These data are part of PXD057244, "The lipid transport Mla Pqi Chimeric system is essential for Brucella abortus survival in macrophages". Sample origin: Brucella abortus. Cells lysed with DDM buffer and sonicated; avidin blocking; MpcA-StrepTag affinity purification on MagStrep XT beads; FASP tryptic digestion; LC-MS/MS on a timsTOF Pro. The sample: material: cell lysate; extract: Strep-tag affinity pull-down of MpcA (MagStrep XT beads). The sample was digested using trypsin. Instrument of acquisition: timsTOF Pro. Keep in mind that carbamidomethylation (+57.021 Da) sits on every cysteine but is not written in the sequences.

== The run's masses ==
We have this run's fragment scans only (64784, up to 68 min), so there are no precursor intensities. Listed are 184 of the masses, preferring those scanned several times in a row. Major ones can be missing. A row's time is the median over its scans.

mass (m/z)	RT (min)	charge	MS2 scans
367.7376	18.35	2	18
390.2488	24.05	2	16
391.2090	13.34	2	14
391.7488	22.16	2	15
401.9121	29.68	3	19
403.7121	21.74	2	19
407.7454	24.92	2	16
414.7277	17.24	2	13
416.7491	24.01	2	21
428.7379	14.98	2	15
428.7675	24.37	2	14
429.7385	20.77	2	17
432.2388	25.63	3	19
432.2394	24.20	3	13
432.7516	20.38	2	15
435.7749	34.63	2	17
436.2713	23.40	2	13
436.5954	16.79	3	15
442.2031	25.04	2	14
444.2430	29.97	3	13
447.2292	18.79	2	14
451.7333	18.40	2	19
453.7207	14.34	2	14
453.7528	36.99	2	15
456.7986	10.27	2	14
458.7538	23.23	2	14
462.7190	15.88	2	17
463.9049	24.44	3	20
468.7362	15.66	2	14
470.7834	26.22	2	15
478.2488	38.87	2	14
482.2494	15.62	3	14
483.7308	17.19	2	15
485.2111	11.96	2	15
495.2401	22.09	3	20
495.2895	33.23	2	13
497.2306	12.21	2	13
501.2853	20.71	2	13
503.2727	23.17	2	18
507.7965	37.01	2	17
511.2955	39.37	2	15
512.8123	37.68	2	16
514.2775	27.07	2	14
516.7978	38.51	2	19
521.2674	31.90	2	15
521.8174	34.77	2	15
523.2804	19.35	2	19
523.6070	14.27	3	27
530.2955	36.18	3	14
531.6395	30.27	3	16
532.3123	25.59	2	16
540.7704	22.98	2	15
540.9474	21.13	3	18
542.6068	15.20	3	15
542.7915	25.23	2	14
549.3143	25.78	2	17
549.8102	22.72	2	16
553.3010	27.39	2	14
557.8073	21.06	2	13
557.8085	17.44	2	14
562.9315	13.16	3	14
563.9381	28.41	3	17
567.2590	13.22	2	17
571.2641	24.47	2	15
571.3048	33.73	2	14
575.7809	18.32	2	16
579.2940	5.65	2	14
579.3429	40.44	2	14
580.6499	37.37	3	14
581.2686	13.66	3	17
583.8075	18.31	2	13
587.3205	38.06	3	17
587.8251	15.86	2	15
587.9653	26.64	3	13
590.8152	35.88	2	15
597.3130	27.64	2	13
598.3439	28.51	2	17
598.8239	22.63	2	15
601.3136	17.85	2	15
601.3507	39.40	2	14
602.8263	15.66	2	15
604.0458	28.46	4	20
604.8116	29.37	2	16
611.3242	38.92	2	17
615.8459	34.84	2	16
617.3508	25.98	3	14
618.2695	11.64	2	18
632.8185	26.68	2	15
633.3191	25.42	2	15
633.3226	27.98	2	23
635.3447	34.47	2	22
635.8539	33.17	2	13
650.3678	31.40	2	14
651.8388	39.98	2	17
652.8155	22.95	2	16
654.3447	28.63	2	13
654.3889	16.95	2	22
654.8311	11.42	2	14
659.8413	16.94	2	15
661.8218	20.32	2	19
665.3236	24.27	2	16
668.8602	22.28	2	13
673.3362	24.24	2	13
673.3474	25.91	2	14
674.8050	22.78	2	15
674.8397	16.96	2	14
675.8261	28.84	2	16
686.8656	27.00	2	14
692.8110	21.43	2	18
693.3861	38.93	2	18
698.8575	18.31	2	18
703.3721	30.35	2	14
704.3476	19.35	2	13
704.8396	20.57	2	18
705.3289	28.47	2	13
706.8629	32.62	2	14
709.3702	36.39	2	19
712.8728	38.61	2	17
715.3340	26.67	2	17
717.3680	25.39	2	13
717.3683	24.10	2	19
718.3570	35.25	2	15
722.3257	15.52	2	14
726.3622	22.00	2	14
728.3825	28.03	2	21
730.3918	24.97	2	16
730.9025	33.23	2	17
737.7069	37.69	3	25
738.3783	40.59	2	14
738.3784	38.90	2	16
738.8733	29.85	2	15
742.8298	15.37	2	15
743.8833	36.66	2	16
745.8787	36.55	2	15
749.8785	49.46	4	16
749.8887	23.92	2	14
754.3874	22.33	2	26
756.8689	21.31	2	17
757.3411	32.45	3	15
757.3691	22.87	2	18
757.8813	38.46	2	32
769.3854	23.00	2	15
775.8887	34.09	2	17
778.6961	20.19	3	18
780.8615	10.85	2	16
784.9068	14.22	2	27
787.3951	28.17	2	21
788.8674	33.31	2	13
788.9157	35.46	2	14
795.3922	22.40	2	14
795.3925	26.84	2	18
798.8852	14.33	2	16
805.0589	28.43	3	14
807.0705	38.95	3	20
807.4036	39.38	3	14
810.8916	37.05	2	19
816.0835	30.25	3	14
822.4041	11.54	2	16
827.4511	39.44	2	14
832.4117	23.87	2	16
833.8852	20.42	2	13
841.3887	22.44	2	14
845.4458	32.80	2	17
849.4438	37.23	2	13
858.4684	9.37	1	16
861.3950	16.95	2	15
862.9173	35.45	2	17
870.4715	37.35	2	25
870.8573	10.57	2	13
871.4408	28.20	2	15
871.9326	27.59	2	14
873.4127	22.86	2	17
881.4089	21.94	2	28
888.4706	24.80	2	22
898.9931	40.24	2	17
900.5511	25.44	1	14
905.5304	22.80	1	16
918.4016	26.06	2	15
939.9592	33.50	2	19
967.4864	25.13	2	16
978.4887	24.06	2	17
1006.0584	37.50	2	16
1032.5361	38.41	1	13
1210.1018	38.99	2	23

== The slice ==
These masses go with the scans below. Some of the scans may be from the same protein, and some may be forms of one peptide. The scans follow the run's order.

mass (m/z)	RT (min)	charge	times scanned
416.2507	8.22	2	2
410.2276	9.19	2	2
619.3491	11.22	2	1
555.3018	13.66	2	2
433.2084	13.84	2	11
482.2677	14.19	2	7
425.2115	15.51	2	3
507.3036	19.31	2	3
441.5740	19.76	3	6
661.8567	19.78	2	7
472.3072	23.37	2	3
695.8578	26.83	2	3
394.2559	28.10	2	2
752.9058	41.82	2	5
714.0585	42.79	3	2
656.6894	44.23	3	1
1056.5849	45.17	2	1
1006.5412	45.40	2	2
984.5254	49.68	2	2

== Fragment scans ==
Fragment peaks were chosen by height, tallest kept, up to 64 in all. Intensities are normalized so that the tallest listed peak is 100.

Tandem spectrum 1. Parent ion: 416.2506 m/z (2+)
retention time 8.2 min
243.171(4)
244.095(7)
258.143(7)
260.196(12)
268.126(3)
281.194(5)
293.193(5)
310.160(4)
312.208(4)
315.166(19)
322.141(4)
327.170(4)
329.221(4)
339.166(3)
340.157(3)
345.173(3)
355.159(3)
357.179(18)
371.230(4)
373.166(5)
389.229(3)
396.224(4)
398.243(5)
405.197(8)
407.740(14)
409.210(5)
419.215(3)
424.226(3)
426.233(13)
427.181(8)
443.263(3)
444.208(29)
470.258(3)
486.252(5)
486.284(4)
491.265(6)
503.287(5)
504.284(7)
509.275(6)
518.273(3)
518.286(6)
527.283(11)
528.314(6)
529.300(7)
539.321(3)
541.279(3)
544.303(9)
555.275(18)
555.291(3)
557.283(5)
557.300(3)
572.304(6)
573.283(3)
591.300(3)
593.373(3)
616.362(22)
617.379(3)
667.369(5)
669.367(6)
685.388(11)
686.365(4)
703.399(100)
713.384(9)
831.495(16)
Peak labels: {"y2": 260.196, "y4": 503.287, "y5": 616.362, "y6": 703.399, "b3": 329.221, "b4": 443.263, "b5": 572.304, "b6": 685.388, "y2-NH3": 243.171, "y3-H2O": 371.230, "y4-NH3": 486.252, "y6-NH3": 686.365, "b4-NH3": 426.233, "b5-NH3": 555.275, "b6-H2O": 667.369, "parent-NH3++": 407.740, "parent": 831.495, "internal NE": 244.095, "internal SLN": 315.166, "internal LNE-H2O": 339.166, "internal LNE": 357.179, "internal SLNE": 444.208, "internal LNEI": 470.258}
Top hit: KSLNEIK [99%]
From: DNA-directed RNA polymerase subunit alpha (rpoA, Q57CT2)

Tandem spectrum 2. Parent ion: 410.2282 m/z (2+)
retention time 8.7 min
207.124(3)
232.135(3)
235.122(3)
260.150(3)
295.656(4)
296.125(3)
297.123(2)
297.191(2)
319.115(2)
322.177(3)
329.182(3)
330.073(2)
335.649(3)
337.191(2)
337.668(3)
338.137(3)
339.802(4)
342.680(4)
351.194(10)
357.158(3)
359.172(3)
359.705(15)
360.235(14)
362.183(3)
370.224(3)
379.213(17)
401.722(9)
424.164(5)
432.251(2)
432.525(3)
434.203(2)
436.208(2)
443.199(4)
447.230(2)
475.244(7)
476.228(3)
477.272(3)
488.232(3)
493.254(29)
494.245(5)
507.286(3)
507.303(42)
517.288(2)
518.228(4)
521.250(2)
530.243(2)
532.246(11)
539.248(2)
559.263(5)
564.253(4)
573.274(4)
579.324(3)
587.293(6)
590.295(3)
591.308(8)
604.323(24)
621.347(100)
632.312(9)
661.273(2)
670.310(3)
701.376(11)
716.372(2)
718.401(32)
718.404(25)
Peak labels: {"y3": 360.235, "y4": 507.303, "y5": 621.347, "y6": 718.401, "y6++": 359.705, "y5-NH3": 604.323, "y6-NH3": 701.376, "y6-NH3++": 351.194, "b3-NH3": 296.125, "b4-NH3": 443.199, "internal PNF": 359.172, "internal NFGR": 475.244}
Top hit: TPNFGRK [98%]
From: DNA-directed RNA polymerase subunit alpha (rpoA, Q57CT2)

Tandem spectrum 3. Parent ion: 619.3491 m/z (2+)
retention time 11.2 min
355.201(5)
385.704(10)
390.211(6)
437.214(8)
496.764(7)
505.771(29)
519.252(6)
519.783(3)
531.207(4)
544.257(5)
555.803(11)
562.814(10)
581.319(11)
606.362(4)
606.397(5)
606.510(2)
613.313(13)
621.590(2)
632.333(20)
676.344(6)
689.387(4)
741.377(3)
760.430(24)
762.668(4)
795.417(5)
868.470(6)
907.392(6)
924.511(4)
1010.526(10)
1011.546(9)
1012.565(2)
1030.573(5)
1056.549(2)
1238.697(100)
Peak labels: {"y3": 390.211, "y4": 519.252, "y5": 632.333, "y6": 760.430, "y8": 1010.526, "y8++": 505.771, "b5": 606.362, "y8-H2O++": 496.764}
Top hit: KVSYKIENTR [99%]
From: DNA-directed RNA polymerase subunit alpha (rpoA, Q57CT2)

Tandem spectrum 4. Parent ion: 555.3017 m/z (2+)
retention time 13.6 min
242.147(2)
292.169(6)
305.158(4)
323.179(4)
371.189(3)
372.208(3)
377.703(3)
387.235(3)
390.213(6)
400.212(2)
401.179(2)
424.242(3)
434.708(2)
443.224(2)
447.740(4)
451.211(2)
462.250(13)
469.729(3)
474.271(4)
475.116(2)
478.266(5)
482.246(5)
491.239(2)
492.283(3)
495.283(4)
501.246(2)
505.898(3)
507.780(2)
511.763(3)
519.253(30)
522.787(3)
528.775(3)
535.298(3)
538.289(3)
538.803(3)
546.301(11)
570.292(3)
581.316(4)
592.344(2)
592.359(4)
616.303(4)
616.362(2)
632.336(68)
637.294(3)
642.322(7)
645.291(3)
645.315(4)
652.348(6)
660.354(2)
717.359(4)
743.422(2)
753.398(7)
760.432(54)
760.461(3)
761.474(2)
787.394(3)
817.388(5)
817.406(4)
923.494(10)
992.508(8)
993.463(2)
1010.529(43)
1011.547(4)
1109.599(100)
Against scan 3, the neutral mass is about 128.09 Da lighter. Recurring here: that scan's y3, y4, y5, y6 and y8. Moved by the same mass: that scan's b5 to 478.266 (b4 here).
Peak labels: {"y3": 390.213, "y4": 519.253, "y5": 632.336, "y6": 760.432, "y7": 923.494, "y7++": 462.250, "y8": 1010.529, "b4": 478.266, "y4-H2O": 501.246, "y6-NH3++": 372.208, "y8-H2O": 992.508, "b7-NH3": 817.406, "parent-H2O++": 546.301, "parent": 1109.599, "internal YK": 292.169, "internal SYKI": 492.283}
Top hit: VSYKIENTR [99%]
From: DNA-directed RNA polymerase subunit alpha (rpoA, Q57CT2)

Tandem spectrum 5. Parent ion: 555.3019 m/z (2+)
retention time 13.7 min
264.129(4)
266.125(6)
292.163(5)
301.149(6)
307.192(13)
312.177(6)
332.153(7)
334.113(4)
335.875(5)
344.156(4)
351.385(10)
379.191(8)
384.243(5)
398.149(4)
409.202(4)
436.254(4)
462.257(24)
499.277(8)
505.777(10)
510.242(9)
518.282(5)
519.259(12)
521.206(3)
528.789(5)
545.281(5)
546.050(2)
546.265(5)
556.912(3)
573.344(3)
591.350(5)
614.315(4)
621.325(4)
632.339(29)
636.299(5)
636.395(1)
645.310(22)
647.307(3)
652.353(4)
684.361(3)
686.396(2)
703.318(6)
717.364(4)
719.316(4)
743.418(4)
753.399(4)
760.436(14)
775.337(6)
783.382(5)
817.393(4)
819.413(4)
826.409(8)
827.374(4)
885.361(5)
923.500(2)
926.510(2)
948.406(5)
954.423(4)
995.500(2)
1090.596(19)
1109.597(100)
Same precursor as scan 4 and at about the same time. The peaks in common include scan 4's y4, y5, y6, y7 and y7++.
Peak labels: {"y4": 519.259, "y5": 632.339, "y6": 760.436, "y7": 923.500, "y7++": 462.257, "y8++": 505.777, "b5": 591.350, "y5-H2O": 614.315, "y6-NH3": 743.418, "b5-H2O": 573.344, "b7-NH3": 817.393, "b7-NH3++": 409.202, "parent": 1109.597}
Top hit: VSYKIENTR [99%]
From: DNA-directed RNA polymerase subunit alpha (rpoA, Q57CT2)

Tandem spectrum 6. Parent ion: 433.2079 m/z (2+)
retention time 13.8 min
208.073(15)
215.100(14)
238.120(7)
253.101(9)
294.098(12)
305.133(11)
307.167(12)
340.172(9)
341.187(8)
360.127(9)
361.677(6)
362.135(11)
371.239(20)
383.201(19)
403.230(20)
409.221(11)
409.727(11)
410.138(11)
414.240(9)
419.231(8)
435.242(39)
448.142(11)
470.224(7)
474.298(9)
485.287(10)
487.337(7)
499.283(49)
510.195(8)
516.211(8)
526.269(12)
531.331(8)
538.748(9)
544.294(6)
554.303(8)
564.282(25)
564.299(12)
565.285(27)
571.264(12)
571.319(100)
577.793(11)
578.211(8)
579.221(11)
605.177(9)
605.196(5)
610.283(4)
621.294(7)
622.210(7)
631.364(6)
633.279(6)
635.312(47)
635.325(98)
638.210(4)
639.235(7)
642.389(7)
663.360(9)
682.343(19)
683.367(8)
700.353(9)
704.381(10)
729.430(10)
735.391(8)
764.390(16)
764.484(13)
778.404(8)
Peak labels: {"y3": 435.242, "y4": 564.282, "y5": 635.312, "b5": 578.211, "y3-CH4SO": 371.239, "y5-CH4SO": 571.319}
Top hit: TEAEM[Oxidation]LR [90%]
From: DNA-directed RNA polymerase subunit alpha (rpoA, Q57CT2)

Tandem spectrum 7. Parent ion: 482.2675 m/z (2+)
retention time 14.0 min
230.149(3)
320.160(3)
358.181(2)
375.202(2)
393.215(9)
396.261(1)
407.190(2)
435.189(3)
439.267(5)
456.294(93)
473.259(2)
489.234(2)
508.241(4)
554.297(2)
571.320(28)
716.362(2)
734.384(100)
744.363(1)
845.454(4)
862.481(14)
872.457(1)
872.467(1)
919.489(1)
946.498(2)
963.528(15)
Peak labels: {"y4": 456.294, "y5": 571.320, "y6": 734.384, "y7": 862.481, "b2": 230.149, "b3": 393.215, "b4": 508.241, "y4-NH3": 439.267, "y5-NH3": 554.297, "y7-NH3": 845.454, "b3-H2O": 375.202, "parent-H2O++": 473.259, "parent": 963.528, "internal KYD": 407.190, "internal YDPI": 489.234}
Top hit: TKYDPIAR [99%]
From: Large ribosomal subunit protein bL33 (rpmG, Q578A8)

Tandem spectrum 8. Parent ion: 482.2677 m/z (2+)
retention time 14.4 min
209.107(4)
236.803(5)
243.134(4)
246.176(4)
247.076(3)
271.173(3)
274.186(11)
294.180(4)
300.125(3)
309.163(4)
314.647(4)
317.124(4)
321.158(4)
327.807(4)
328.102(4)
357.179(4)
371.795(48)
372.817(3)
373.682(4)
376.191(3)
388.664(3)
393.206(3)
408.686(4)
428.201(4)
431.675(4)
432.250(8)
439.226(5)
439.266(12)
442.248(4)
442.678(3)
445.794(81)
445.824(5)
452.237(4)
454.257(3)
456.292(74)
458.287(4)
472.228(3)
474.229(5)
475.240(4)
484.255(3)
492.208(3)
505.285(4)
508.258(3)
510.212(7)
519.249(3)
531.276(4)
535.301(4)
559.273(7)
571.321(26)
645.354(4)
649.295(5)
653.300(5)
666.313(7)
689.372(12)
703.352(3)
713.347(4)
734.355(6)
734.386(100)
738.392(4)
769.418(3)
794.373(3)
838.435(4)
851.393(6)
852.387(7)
The same precursor as scan 7 and at about the same time. Recurring here: that scan's b3, y4, y5 and y6.
Peak labels: {"y4": 456.292, "y5": 571.321, "y6": 734.386, "b3": 393.206, "y4-NH3": 439.266, "b3-NH3": 376.191}
Top hit: TKYDPIAR [90%]
From: Large ribosomal subunit protein bL33 (rpmG, Q578A8)

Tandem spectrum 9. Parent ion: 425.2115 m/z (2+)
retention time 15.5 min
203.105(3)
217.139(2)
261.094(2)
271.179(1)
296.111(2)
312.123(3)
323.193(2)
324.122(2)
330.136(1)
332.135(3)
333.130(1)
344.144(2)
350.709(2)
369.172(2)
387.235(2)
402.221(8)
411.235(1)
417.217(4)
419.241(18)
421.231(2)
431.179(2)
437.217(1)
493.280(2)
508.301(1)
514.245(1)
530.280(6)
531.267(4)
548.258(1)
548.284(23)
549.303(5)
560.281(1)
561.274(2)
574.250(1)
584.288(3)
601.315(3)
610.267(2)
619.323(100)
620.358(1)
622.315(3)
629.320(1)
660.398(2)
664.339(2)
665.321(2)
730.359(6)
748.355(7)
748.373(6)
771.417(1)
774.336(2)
Relative to scan 6, the neutral mass is about 15.99 Da lighter. Shifted by that mass: that scan's y3 to 419.241, y4 to 548.284, y5 to 619.323.
Peak labels: {"y3": 419.241, "y4": 548.284, "y5": 619.323, "y6": 748.373, "b4": 431.179, "y2-NH3": 271.179, "y3-NH3": 402.221, "y4-H2O": 530.280, "y4-NH3": 531.267, "y5-H2O": 601.315, "y6-H2O": 730.359, "a2": 203.105}
Top hit: TEAEMLR [99%]
From: DNA-directed RNA polymerase subunit alpha (rpoA, Q57CT2)

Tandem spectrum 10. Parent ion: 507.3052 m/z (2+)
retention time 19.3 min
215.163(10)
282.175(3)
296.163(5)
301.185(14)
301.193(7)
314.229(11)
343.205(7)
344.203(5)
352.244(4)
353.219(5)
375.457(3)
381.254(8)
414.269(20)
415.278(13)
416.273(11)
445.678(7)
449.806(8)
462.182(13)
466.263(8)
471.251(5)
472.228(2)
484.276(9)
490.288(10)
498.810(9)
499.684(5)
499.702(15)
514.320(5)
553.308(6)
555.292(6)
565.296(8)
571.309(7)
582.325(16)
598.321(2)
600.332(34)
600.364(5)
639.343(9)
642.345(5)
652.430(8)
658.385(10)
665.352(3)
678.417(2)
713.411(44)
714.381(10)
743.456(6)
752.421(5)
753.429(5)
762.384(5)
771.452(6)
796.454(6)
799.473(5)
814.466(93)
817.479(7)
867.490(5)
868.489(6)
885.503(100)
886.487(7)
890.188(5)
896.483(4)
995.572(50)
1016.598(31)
Peak labels: -
Top hit: no peptide assigned

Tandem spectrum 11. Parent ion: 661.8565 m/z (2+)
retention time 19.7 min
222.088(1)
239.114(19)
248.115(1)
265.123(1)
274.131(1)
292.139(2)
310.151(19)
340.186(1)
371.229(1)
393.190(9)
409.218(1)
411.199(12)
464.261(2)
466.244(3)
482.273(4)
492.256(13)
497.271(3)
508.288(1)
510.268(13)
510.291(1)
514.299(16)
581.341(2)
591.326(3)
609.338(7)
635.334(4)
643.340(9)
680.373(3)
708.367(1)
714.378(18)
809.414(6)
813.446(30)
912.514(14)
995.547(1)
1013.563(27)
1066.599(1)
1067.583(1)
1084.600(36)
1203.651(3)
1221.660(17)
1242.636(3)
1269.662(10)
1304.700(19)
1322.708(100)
Peak labels: {"y4": 514.299, "y5": 643.340, "y6": 714.378, "y7": 813.446, "y8": 912.514, "y9": 1013.563, "y10": 1084.600, "y11": 1221.660, "b2": 239.114, "b3": 310.151, "b4": 411.199, "b5": 510.268, "b6": 609.338, "b7": 680.373, "b8": 809.414, "y4-NH3": 497.271, "y9-H2O": 995.547, "y10-H2O": 1066.599, "y10-NH3": 1067.583, "y11-H2O": 1203.651, "b3-H2O": 292.139, "b4-H2O": 393.190, "b5-H2O": 492.256, "b6-H2O": 591.326, "a5": 482.273, "a6": 581.341, "parent": 1322.708, "internal EPL": 340.186, "internal ATVV": 371.229, "internal HATV": 409.218}
Top hit: THATVVAEPLER [99%]
From: DNA-directed RNA polymerase subunit alpha (rpoA, Q57CT2)

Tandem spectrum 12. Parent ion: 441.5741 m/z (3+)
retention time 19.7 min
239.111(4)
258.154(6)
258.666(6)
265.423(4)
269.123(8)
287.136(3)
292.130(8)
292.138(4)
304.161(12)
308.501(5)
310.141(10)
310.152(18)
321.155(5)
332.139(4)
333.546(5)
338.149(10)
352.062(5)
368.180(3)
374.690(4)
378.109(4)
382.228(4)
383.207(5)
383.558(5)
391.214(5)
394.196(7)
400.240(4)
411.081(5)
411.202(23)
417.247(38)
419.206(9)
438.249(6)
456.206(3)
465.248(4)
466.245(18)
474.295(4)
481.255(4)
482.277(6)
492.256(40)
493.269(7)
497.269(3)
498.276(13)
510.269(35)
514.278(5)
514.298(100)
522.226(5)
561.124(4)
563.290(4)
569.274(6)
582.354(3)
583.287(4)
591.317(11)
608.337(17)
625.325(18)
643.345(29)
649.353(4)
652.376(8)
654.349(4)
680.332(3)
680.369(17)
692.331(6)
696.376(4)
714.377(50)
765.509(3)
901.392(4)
The same neutral mass as scan 11, in a different charge state and at about the same time. The peaks in common include that scan's b2, b3, b4, b5, b7, y4, y5 and y6.
Peak labels: {"y2": 304.161, "y3": 417.247, "y4": 514.298, "y5": 643.345, "y6": 714.377, "b2": 239.111, "b3": 310.152, "b4": 411.202, "b5": 510.269, "b7": 680.369, "y2-NH3": 287.136, "y4-NH3": 497.269, "y5-H2O": 625.325, "y6-H2O": 696.376, "y9-H2O++": 498.276, "b3-H2O": 292.138, "b5-H2O": 492.256, "b6-H2O": 591.317, "a7": 652.376}
Top hit: THATVVAEPLER [99%]
From: DNA-directed RNA polymerase subunit alpha (rpoA, Q57CT2)

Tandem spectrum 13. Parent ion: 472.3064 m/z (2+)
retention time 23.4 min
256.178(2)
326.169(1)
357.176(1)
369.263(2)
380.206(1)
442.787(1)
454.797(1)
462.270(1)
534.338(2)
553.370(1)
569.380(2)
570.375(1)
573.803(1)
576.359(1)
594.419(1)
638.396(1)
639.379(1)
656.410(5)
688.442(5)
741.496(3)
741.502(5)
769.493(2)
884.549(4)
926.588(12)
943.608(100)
Peak labels: {"y4": 462.270, "y6": 688.442, "b2": 256.178, "b3": 369.263, "b5": 569.380, "b6": 656.410, "b7": 769.493, "b6-H2O": 638.396, "a7": 741.502, "parent": 943.608}
Top hit: RVLLSSLR [90%]
From: DNA-directed RNA polymerase subunit alpha (rpoA, Q57CT2)

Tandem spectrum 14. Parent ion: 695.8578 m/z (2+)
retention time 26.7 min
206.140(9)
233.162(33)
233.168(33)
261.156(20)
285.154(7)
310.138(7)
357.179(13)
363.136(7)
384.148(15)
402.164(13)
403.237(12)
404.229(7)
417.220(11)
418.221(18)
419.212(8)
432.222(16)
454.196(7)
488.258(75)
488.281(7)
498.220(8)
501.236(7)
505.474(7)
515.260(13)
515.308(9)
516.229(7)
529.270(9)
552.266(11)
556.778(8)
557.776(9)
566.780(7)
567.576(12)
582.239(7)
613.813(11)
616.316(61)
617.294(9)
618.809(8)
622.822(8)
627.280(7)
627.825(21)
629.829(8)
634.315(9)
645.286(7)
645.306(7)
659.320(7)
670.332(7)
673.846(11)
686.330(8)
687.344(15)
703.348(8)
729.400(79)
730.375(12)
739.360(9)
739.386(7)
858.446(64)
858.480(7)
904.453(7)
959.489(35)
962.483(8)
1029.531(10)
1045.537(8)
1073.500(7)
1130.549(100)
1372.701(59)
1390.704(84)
Peak labels: {"b4": 417.220, "b5": 488.258, "b7": 616.316, "b8": 729.400, "y6-NH3": 645.286, "parent-NH3++": 687.344, "parent": 1390.704}
Top hit: LGM[Oxidation]VAGALSSSPER [85%]
From: Oxidoreductase (BruAb1_0568, Q57EI5)

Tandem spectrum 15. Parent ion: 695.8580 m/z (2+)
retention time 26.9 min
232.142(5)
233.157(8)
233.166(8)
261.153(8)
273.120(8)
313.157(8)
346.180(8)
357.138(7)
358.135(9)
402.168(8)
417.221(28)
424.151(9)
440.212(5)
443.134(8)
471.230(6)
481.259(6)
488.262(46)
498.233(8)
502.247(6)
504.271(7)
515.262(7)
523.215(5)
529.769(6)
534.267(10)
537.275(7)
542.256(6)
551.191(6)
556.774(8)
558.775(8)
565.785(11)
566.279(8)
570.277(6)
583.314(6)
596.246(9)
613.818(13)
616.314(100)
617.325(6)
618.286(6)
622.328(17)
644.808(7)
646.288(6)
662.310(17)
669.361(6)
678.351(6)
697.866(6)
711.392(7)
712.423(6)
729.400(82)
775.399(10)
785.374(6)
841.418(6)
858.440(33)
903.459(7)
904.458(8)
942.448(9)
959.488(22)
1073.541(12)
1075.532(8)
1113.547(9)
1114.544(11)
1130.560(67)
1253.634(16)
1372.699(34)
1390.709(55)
Same precursor as scan 14 and at about the same time. Shared peaks include scan 14's b4, b5, b7 and b8.
Peak labels: {"y6": 662.310, "y7": 775.399, "y11": 1073.541, "y11++": 537.275, "b4": 417.221, "b5": 488.262, "b7": 616.314, "b8": 729.400, "b10": 903.459, "b8-H2O": 711.392, "parent": 1390.709, "b10 iso1": 904.458}
Top hit: LGM[Oxidation]VAGALSSSPER [90%]
From: Oxidoreductase (BruAb1_0568, Q57EI5)

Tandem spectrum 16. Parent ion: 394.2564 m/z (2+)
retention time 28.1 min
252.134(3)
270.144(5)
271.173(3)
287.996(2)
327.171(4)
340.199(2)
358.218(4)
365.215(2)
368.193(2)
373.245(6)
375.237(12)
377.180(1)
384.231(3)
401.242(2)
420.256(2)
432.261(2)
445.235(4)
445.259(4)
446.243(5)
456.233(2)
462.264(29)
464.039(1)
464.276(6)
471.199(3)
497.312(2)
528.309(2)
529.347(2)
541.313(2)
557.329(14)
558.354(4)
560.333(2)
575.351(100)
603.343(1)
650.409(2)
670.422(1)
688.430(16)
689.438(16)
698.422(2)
Peak labels: {"y3": 375.237, "y4": 462.264, "y5": 575.351, "y6": 688.430, "y2-NH3": 271.173, "y4-NH3": 445.235, "y6-H2O": 670.422, "internal LLSS": 401.242}
Top hit: VLLSSLR [99%]
From: DNA-directed RNA polymerase subunit alpha (rpoA, Q57CT2)

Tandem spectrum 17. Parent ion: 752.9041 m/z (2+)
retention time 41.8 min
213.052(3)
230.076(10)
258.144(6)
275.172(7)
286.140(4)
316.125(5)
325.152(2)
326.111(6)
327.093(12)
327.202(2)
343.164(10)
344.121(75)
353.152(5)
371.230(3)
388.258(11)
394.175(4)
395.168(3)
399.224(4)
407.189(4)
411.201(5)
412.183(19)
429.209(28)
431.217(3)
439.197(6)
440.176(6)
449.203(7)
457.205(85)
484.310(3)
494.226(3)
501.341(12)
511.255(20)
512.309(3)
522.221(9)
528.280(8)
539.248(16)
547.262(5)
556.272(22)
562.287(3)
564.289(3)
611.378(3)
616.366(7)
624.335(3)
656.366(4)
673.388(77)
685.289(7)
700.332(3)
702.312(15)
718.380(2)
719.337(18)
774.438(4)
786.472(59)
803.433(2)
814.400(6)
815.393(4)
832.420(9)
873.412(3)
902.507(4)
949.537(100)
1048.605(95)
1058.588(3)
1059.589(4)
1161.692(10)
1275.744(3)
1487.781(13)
Peak labels: {"y2": 275.172, "y3": 388.258, "y4": 501.341, "y5": 616.366, "y6": 673.388, "y7": 786.472, "y8": 949.537, "y9": 1048.605, "y10": 1161.692, "y11": 1275.744, "b2": 230.076, "b3": 344.121, "b4": 457.205, "b5": 556.272, "b6": 719.337, "b7": 832.420, "y2-NH3": 258.144, "y3-NH3": 371.230, "y4-NH3": 484.310, "y6-NH3": 656.366, "b2-NH3": 213.052, "b3-H2O": 326.111, "b3-NH3": 327.093, "b4-H2O": 439.197, "b4-NH3": 440.176, "b5-NH3": 539.248, "b6-NH3": 702.312, "b7-NH3": 815.393, "a3": 316.125, "a4": 429.209, "a5": 528.280, "internal IGD": 286.140, "internal NIV": 327.202, "internal DNI": 343.164, "internal IGDL": 399.224, "internal YIGD": 449.203}
Top hit: NDNIVYIGDLIQK [99%]
From: DNA-directed RNA polymerase subunit alpha (rpoA, Q57CT2)

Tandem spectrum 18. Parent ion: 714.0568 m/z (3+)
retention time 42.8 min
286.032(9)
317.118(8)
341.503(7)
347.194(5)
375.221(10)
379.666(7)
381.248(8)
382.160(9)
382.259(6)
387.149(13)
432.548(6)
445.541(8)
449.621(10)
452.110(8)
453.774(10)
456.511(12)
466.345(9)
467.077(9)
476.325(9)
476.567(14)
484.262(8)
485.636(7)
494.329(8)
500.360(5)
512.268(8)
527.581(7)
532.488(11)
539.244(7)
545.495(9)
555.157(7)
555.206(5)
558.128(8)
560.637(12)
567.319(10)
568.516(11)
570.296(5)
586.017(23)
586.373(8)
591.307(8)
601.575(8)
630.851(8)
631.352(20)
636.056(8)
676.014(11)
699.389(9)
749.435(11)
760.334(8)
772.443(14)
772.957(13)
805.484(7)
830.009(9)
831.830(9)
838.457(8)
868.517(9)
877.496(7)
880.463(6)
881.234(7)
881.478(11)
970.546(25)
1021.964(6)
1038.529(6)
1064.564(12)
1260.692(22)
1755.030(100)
Peak labels: {"y5": 586.373, "y6": 749.435, "y6++": 375.221, "y9": 1064.564, "y11": 1260.692, "y11++": 630.851, "y14++": 772.443, "y18++": 970.546, "b4": 387.149, "b9": 880.463, "y16-H2O++": 868.517}
Top hit: AEDAPIGLIPVDSLYSPVRK [90%]
From: DNA-directed RNA polymerase subunit alpha (rpoA, Q57CT2)

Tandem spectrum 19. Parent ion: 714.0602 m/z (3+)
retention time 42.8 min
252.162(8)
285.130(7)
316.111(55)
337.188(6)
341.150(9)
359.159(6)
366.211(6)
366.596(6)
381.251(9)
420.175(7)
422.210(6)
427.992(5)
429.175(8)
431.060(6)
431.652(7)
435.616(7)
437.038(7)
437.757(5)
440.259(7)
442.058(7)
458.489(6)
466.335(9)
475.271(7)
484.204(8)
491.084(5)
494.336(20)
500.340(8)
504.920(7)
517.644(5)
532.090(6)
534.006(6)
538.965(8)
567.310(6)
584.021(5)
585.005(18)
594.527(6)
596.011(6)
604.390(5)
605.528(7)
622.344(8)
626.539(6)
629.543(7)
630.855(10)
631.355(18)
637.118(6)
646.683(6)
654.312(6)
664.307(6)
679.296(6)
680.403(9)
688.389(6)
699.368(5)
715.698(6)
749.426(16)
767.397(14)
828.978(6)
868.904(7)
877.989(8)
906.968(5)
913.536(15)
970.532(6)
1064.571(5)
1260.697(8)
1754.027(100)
Same precursor as scan 18 and at about the same time. Shared peaks include scan 18's y6, y9, y11, y11++ and y18++.
Peak labels: {"y6": 749.426, "y8++": 475.271, "y9": 1064.571, "y11": 1260.697, "y11++": 630.855, "y15++": 828.978, "y16": 1754.027, "y18++": 970.532, "b3": 316.111, "b5": 484.204, "b7": 654.312, "b8": 767.397, "y6-H2O++": 366.211, "y11-NH3++": 622.344, "internal PIGL": 381.251, "internal SPVR": 440.259, "internal PIGLI": 494.336}
Top hit: AEDAPIGLIPVDSLYSPVRK [99%]
From: DNA-directed RNA polymerase subunit alpha (rpoA, Q57CT2)

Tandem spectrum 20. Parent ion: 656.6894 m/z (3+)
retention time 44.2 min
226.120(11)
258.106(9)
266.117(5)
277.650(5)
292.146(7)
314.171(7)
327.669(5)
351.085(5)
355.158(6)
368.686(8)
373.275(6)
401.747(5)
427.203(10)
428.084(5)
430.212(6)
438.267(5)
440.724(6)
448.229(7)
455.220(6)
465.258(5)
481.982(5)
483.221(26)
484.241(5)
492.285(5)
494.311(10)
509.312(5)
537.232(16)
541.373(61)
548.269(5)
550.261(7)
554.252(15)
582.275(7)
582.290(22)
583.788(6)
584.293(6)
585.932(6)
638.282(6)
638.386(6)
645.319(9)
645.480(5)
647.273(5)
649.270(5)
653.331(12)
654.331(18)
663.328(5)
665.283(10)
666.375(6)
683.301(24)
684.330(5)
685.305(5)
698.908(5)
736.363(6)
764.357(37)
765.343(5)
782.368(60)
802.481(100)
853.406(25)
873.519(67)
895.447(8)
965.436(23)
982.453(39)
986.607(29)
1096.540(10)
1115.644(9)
Peak labels: {"y3": 373.275, "y5": 541.373, "y7": 802.481, "y7++": 401.747, "y8": 873.519, "y9": 986.607, "y10": 1115.644, "b6": 683.301, "b7": 782.368, "b8": 853.406, "b9": 982.453, "y6-NH3": 638.386, "b5-H2O": 537.232, "b6-H2O": 665.283, "b7-H2O": 764.357, "b7-NH3": 765.343, "internal PQ": 226.120, "internal AEL": 314.171, "internal AFNP": 430.212, "internal PQEQ": 483.221, "internal PQEQV": 582.290}
Top hit: EAPQEQVAELAFNPALLK [90%]
From: DNA-directed RNA polymerase subunit alpha (rpoA, Q57CT2)

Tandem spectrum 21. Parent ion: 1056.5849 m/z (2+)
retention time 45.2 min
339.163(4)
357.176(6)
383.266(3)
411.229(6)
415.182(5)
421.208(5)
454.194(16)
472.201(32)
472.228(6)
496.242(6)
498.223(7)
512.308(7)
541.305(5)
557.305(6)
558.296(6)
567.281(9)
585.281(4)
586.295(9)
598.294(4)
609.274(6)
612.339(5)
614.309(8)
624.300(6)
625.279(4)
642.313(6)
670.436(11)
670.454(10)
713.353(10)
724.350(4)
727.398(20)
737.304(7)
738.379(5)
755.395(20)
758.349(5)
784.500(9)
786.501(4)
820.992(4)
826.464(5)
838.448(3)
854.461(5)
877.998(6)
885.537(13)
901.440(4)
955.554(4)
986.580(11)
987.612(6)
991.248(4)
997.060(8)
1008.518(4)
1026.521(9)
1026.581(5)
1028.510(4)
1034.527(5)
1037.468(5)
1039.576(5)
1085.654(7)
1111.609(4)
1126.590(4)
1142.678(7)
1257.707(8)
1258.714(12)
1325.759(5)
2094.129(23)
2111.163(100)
Peak labels: -
Top hit: none found
Part of the spectrum fits: ELNDLGLVDGVTTNPSLILK (2+), giving b3 357.176, b4 472.201, b6 642.313, y6 670.454, b7 755.395, b8 854.461, y8 885.537, y10 1085.654, y11 1142.678, y12 1257.707

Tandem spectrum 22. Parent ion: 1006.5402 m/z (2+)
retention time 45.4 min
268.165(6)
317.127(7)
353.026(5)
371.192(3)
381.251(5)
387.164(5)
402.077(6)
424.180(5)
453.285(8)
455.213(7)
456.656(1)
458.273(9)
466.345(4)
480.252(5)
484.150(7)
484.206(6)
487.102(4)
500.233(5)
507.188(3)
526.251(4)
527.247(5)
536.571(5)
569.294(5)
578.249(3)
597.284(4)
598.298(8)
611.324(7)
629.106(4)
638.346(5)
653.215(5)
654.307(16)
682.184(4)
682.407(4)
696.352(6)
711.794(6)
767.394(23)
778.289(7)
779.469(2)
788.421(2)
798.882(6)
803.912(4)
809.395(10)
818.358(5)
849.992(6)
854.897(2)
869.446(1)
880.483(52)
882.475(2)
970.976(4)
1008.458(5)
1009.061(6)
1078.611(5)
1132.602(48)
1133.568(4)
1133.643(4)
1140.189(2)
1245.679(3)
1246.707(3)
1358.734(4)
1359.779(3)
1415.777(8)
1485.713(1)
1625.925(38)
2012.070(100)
Compared with scan 19, the neutral mass is about 128.09 Da lighter. Shared peaks include scan 19's b5, b7 and b8. Moved by the same mass: scan 19's y11 to 1132.602 (y10 here), y16 to 1625.925 (y15 here).
Peak labels: {"y4": 458.273, "y10": 1132.602, "y11": 1245.679, "y13": 1415.777, "y15": 1625.925, "b5": 484.206, "b6": 597.284, "b7": 654.307, "b8": 767.394, "b9": 880.483, "a6": 569.294, "parent": 2012.070, "internal PIG": 268.165, "internal PIGL": 381.251}
Top hit: AEDAPIGLIPVDSLYSPVR [90%]
From: DNA-directed RNA polymerase subunit alpha (rpoA, Q57CT2)

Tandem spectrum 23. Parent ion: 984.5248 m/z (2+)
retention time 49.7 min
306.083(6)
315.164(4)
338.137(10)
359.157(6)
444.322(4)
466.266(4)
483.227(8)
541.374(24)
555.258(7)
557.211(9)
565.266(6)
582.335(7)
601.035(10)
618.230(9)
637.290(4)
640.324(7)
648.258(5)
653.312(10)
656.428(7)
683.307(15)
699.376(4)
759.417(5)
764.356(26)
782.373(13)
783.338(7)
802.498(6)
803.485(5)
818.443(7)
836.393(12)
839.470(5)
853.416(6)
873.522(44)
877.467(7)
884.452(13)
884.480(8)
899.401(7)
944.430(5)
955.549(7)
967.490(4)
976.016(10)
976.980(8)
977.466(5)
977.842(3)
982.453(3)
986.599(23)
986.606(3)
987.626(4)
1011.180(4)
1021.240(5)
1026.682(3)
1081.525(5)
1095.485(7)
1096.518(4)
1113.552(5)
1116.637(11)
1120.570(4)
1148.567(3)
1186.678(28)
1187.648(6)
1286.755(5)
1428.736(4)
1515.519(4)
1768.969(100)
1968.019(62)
The same neutral mass as scan 20, in a different charge state, but 5 min later. The peaks in common include that scan's b6, b7, b8, b9, y5, y7, y8 and y9.
Peak labels: {"y4": 444.322, "y5": 541.374, "y7": 802.498, "y8": 873.522, "y9": 986.606, "y11": 1186.678, "y16++": 884.480, "b6": 683.307, "b7": 782.373, "b8": 853.416, "b9": 982.453, "b7-H2O": 764.356, "b8-NH3": 836.393, "b11-H2O": 1148.567, "parent-NH3++": 976.016}
Top hit: EAPQEQVAELAFNPALLK [99%]
From: DNA-directed RNA polymerase subunit alpha (rpoA, Q57CT2)

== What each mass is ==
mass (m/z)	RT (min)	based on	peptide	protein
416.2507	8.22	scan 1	KSLNEIK	rpoA
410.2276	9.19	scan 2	TPNFGRK	rpoA
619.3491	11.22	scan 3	KVSYKIENTR	rpoA
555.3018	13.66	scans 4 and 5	VSYKIENTR	rpoA
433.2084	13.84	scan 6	TEAEM[Oxidation]LR	rpoA
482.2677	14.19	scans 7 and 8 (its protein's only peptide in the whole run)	TKYDPIAR	rpmG (rests on one peptide)
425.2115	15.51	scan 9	TEAEMLR	rpoA
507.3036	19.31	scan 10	not assigned	-
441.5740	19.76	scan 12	THATVVAEPLER	rpoA
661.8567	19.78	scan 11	THATVVAEPLER	rpoA
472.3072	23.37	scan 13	RVLLSSLR	rpoA
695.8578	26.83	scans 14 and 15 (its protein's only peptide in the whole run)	LGM[Oxidation]VAGALSSSPER	Oxidoreductase (Q57EI5) (rests on one peptide)
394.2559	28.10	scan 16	VLLSSLR	rpoA
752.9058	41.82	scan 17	NDNIVYIGDLIQK	rpoA
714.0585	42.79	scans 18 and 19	AEDAPIGLIPVDSLYSPVRK	rpoA
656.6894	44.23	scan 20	EAPQEQVAELAFNPALLK	rpoA
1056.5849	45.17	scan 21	not assigned	-
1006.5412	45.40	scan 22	AEDAPIGLIPVDSLYSPVR	rpoA
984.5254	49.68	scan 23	EAPQEQVAELAFNPALLK	rpoA

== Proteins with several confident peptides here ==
- Scans 1, 2, 3, 4, 5, 6, 9, 11, 12, 13, 16, 17, 18, 19, 20, 22 and 23: 12 peptides of DNA-directed RNA polymerase subunit alpha (rpoA, Q57CT2). These scans cover residues 24-35, 47-54, 161-189, 238-255 and 272-304 of its 337 residues.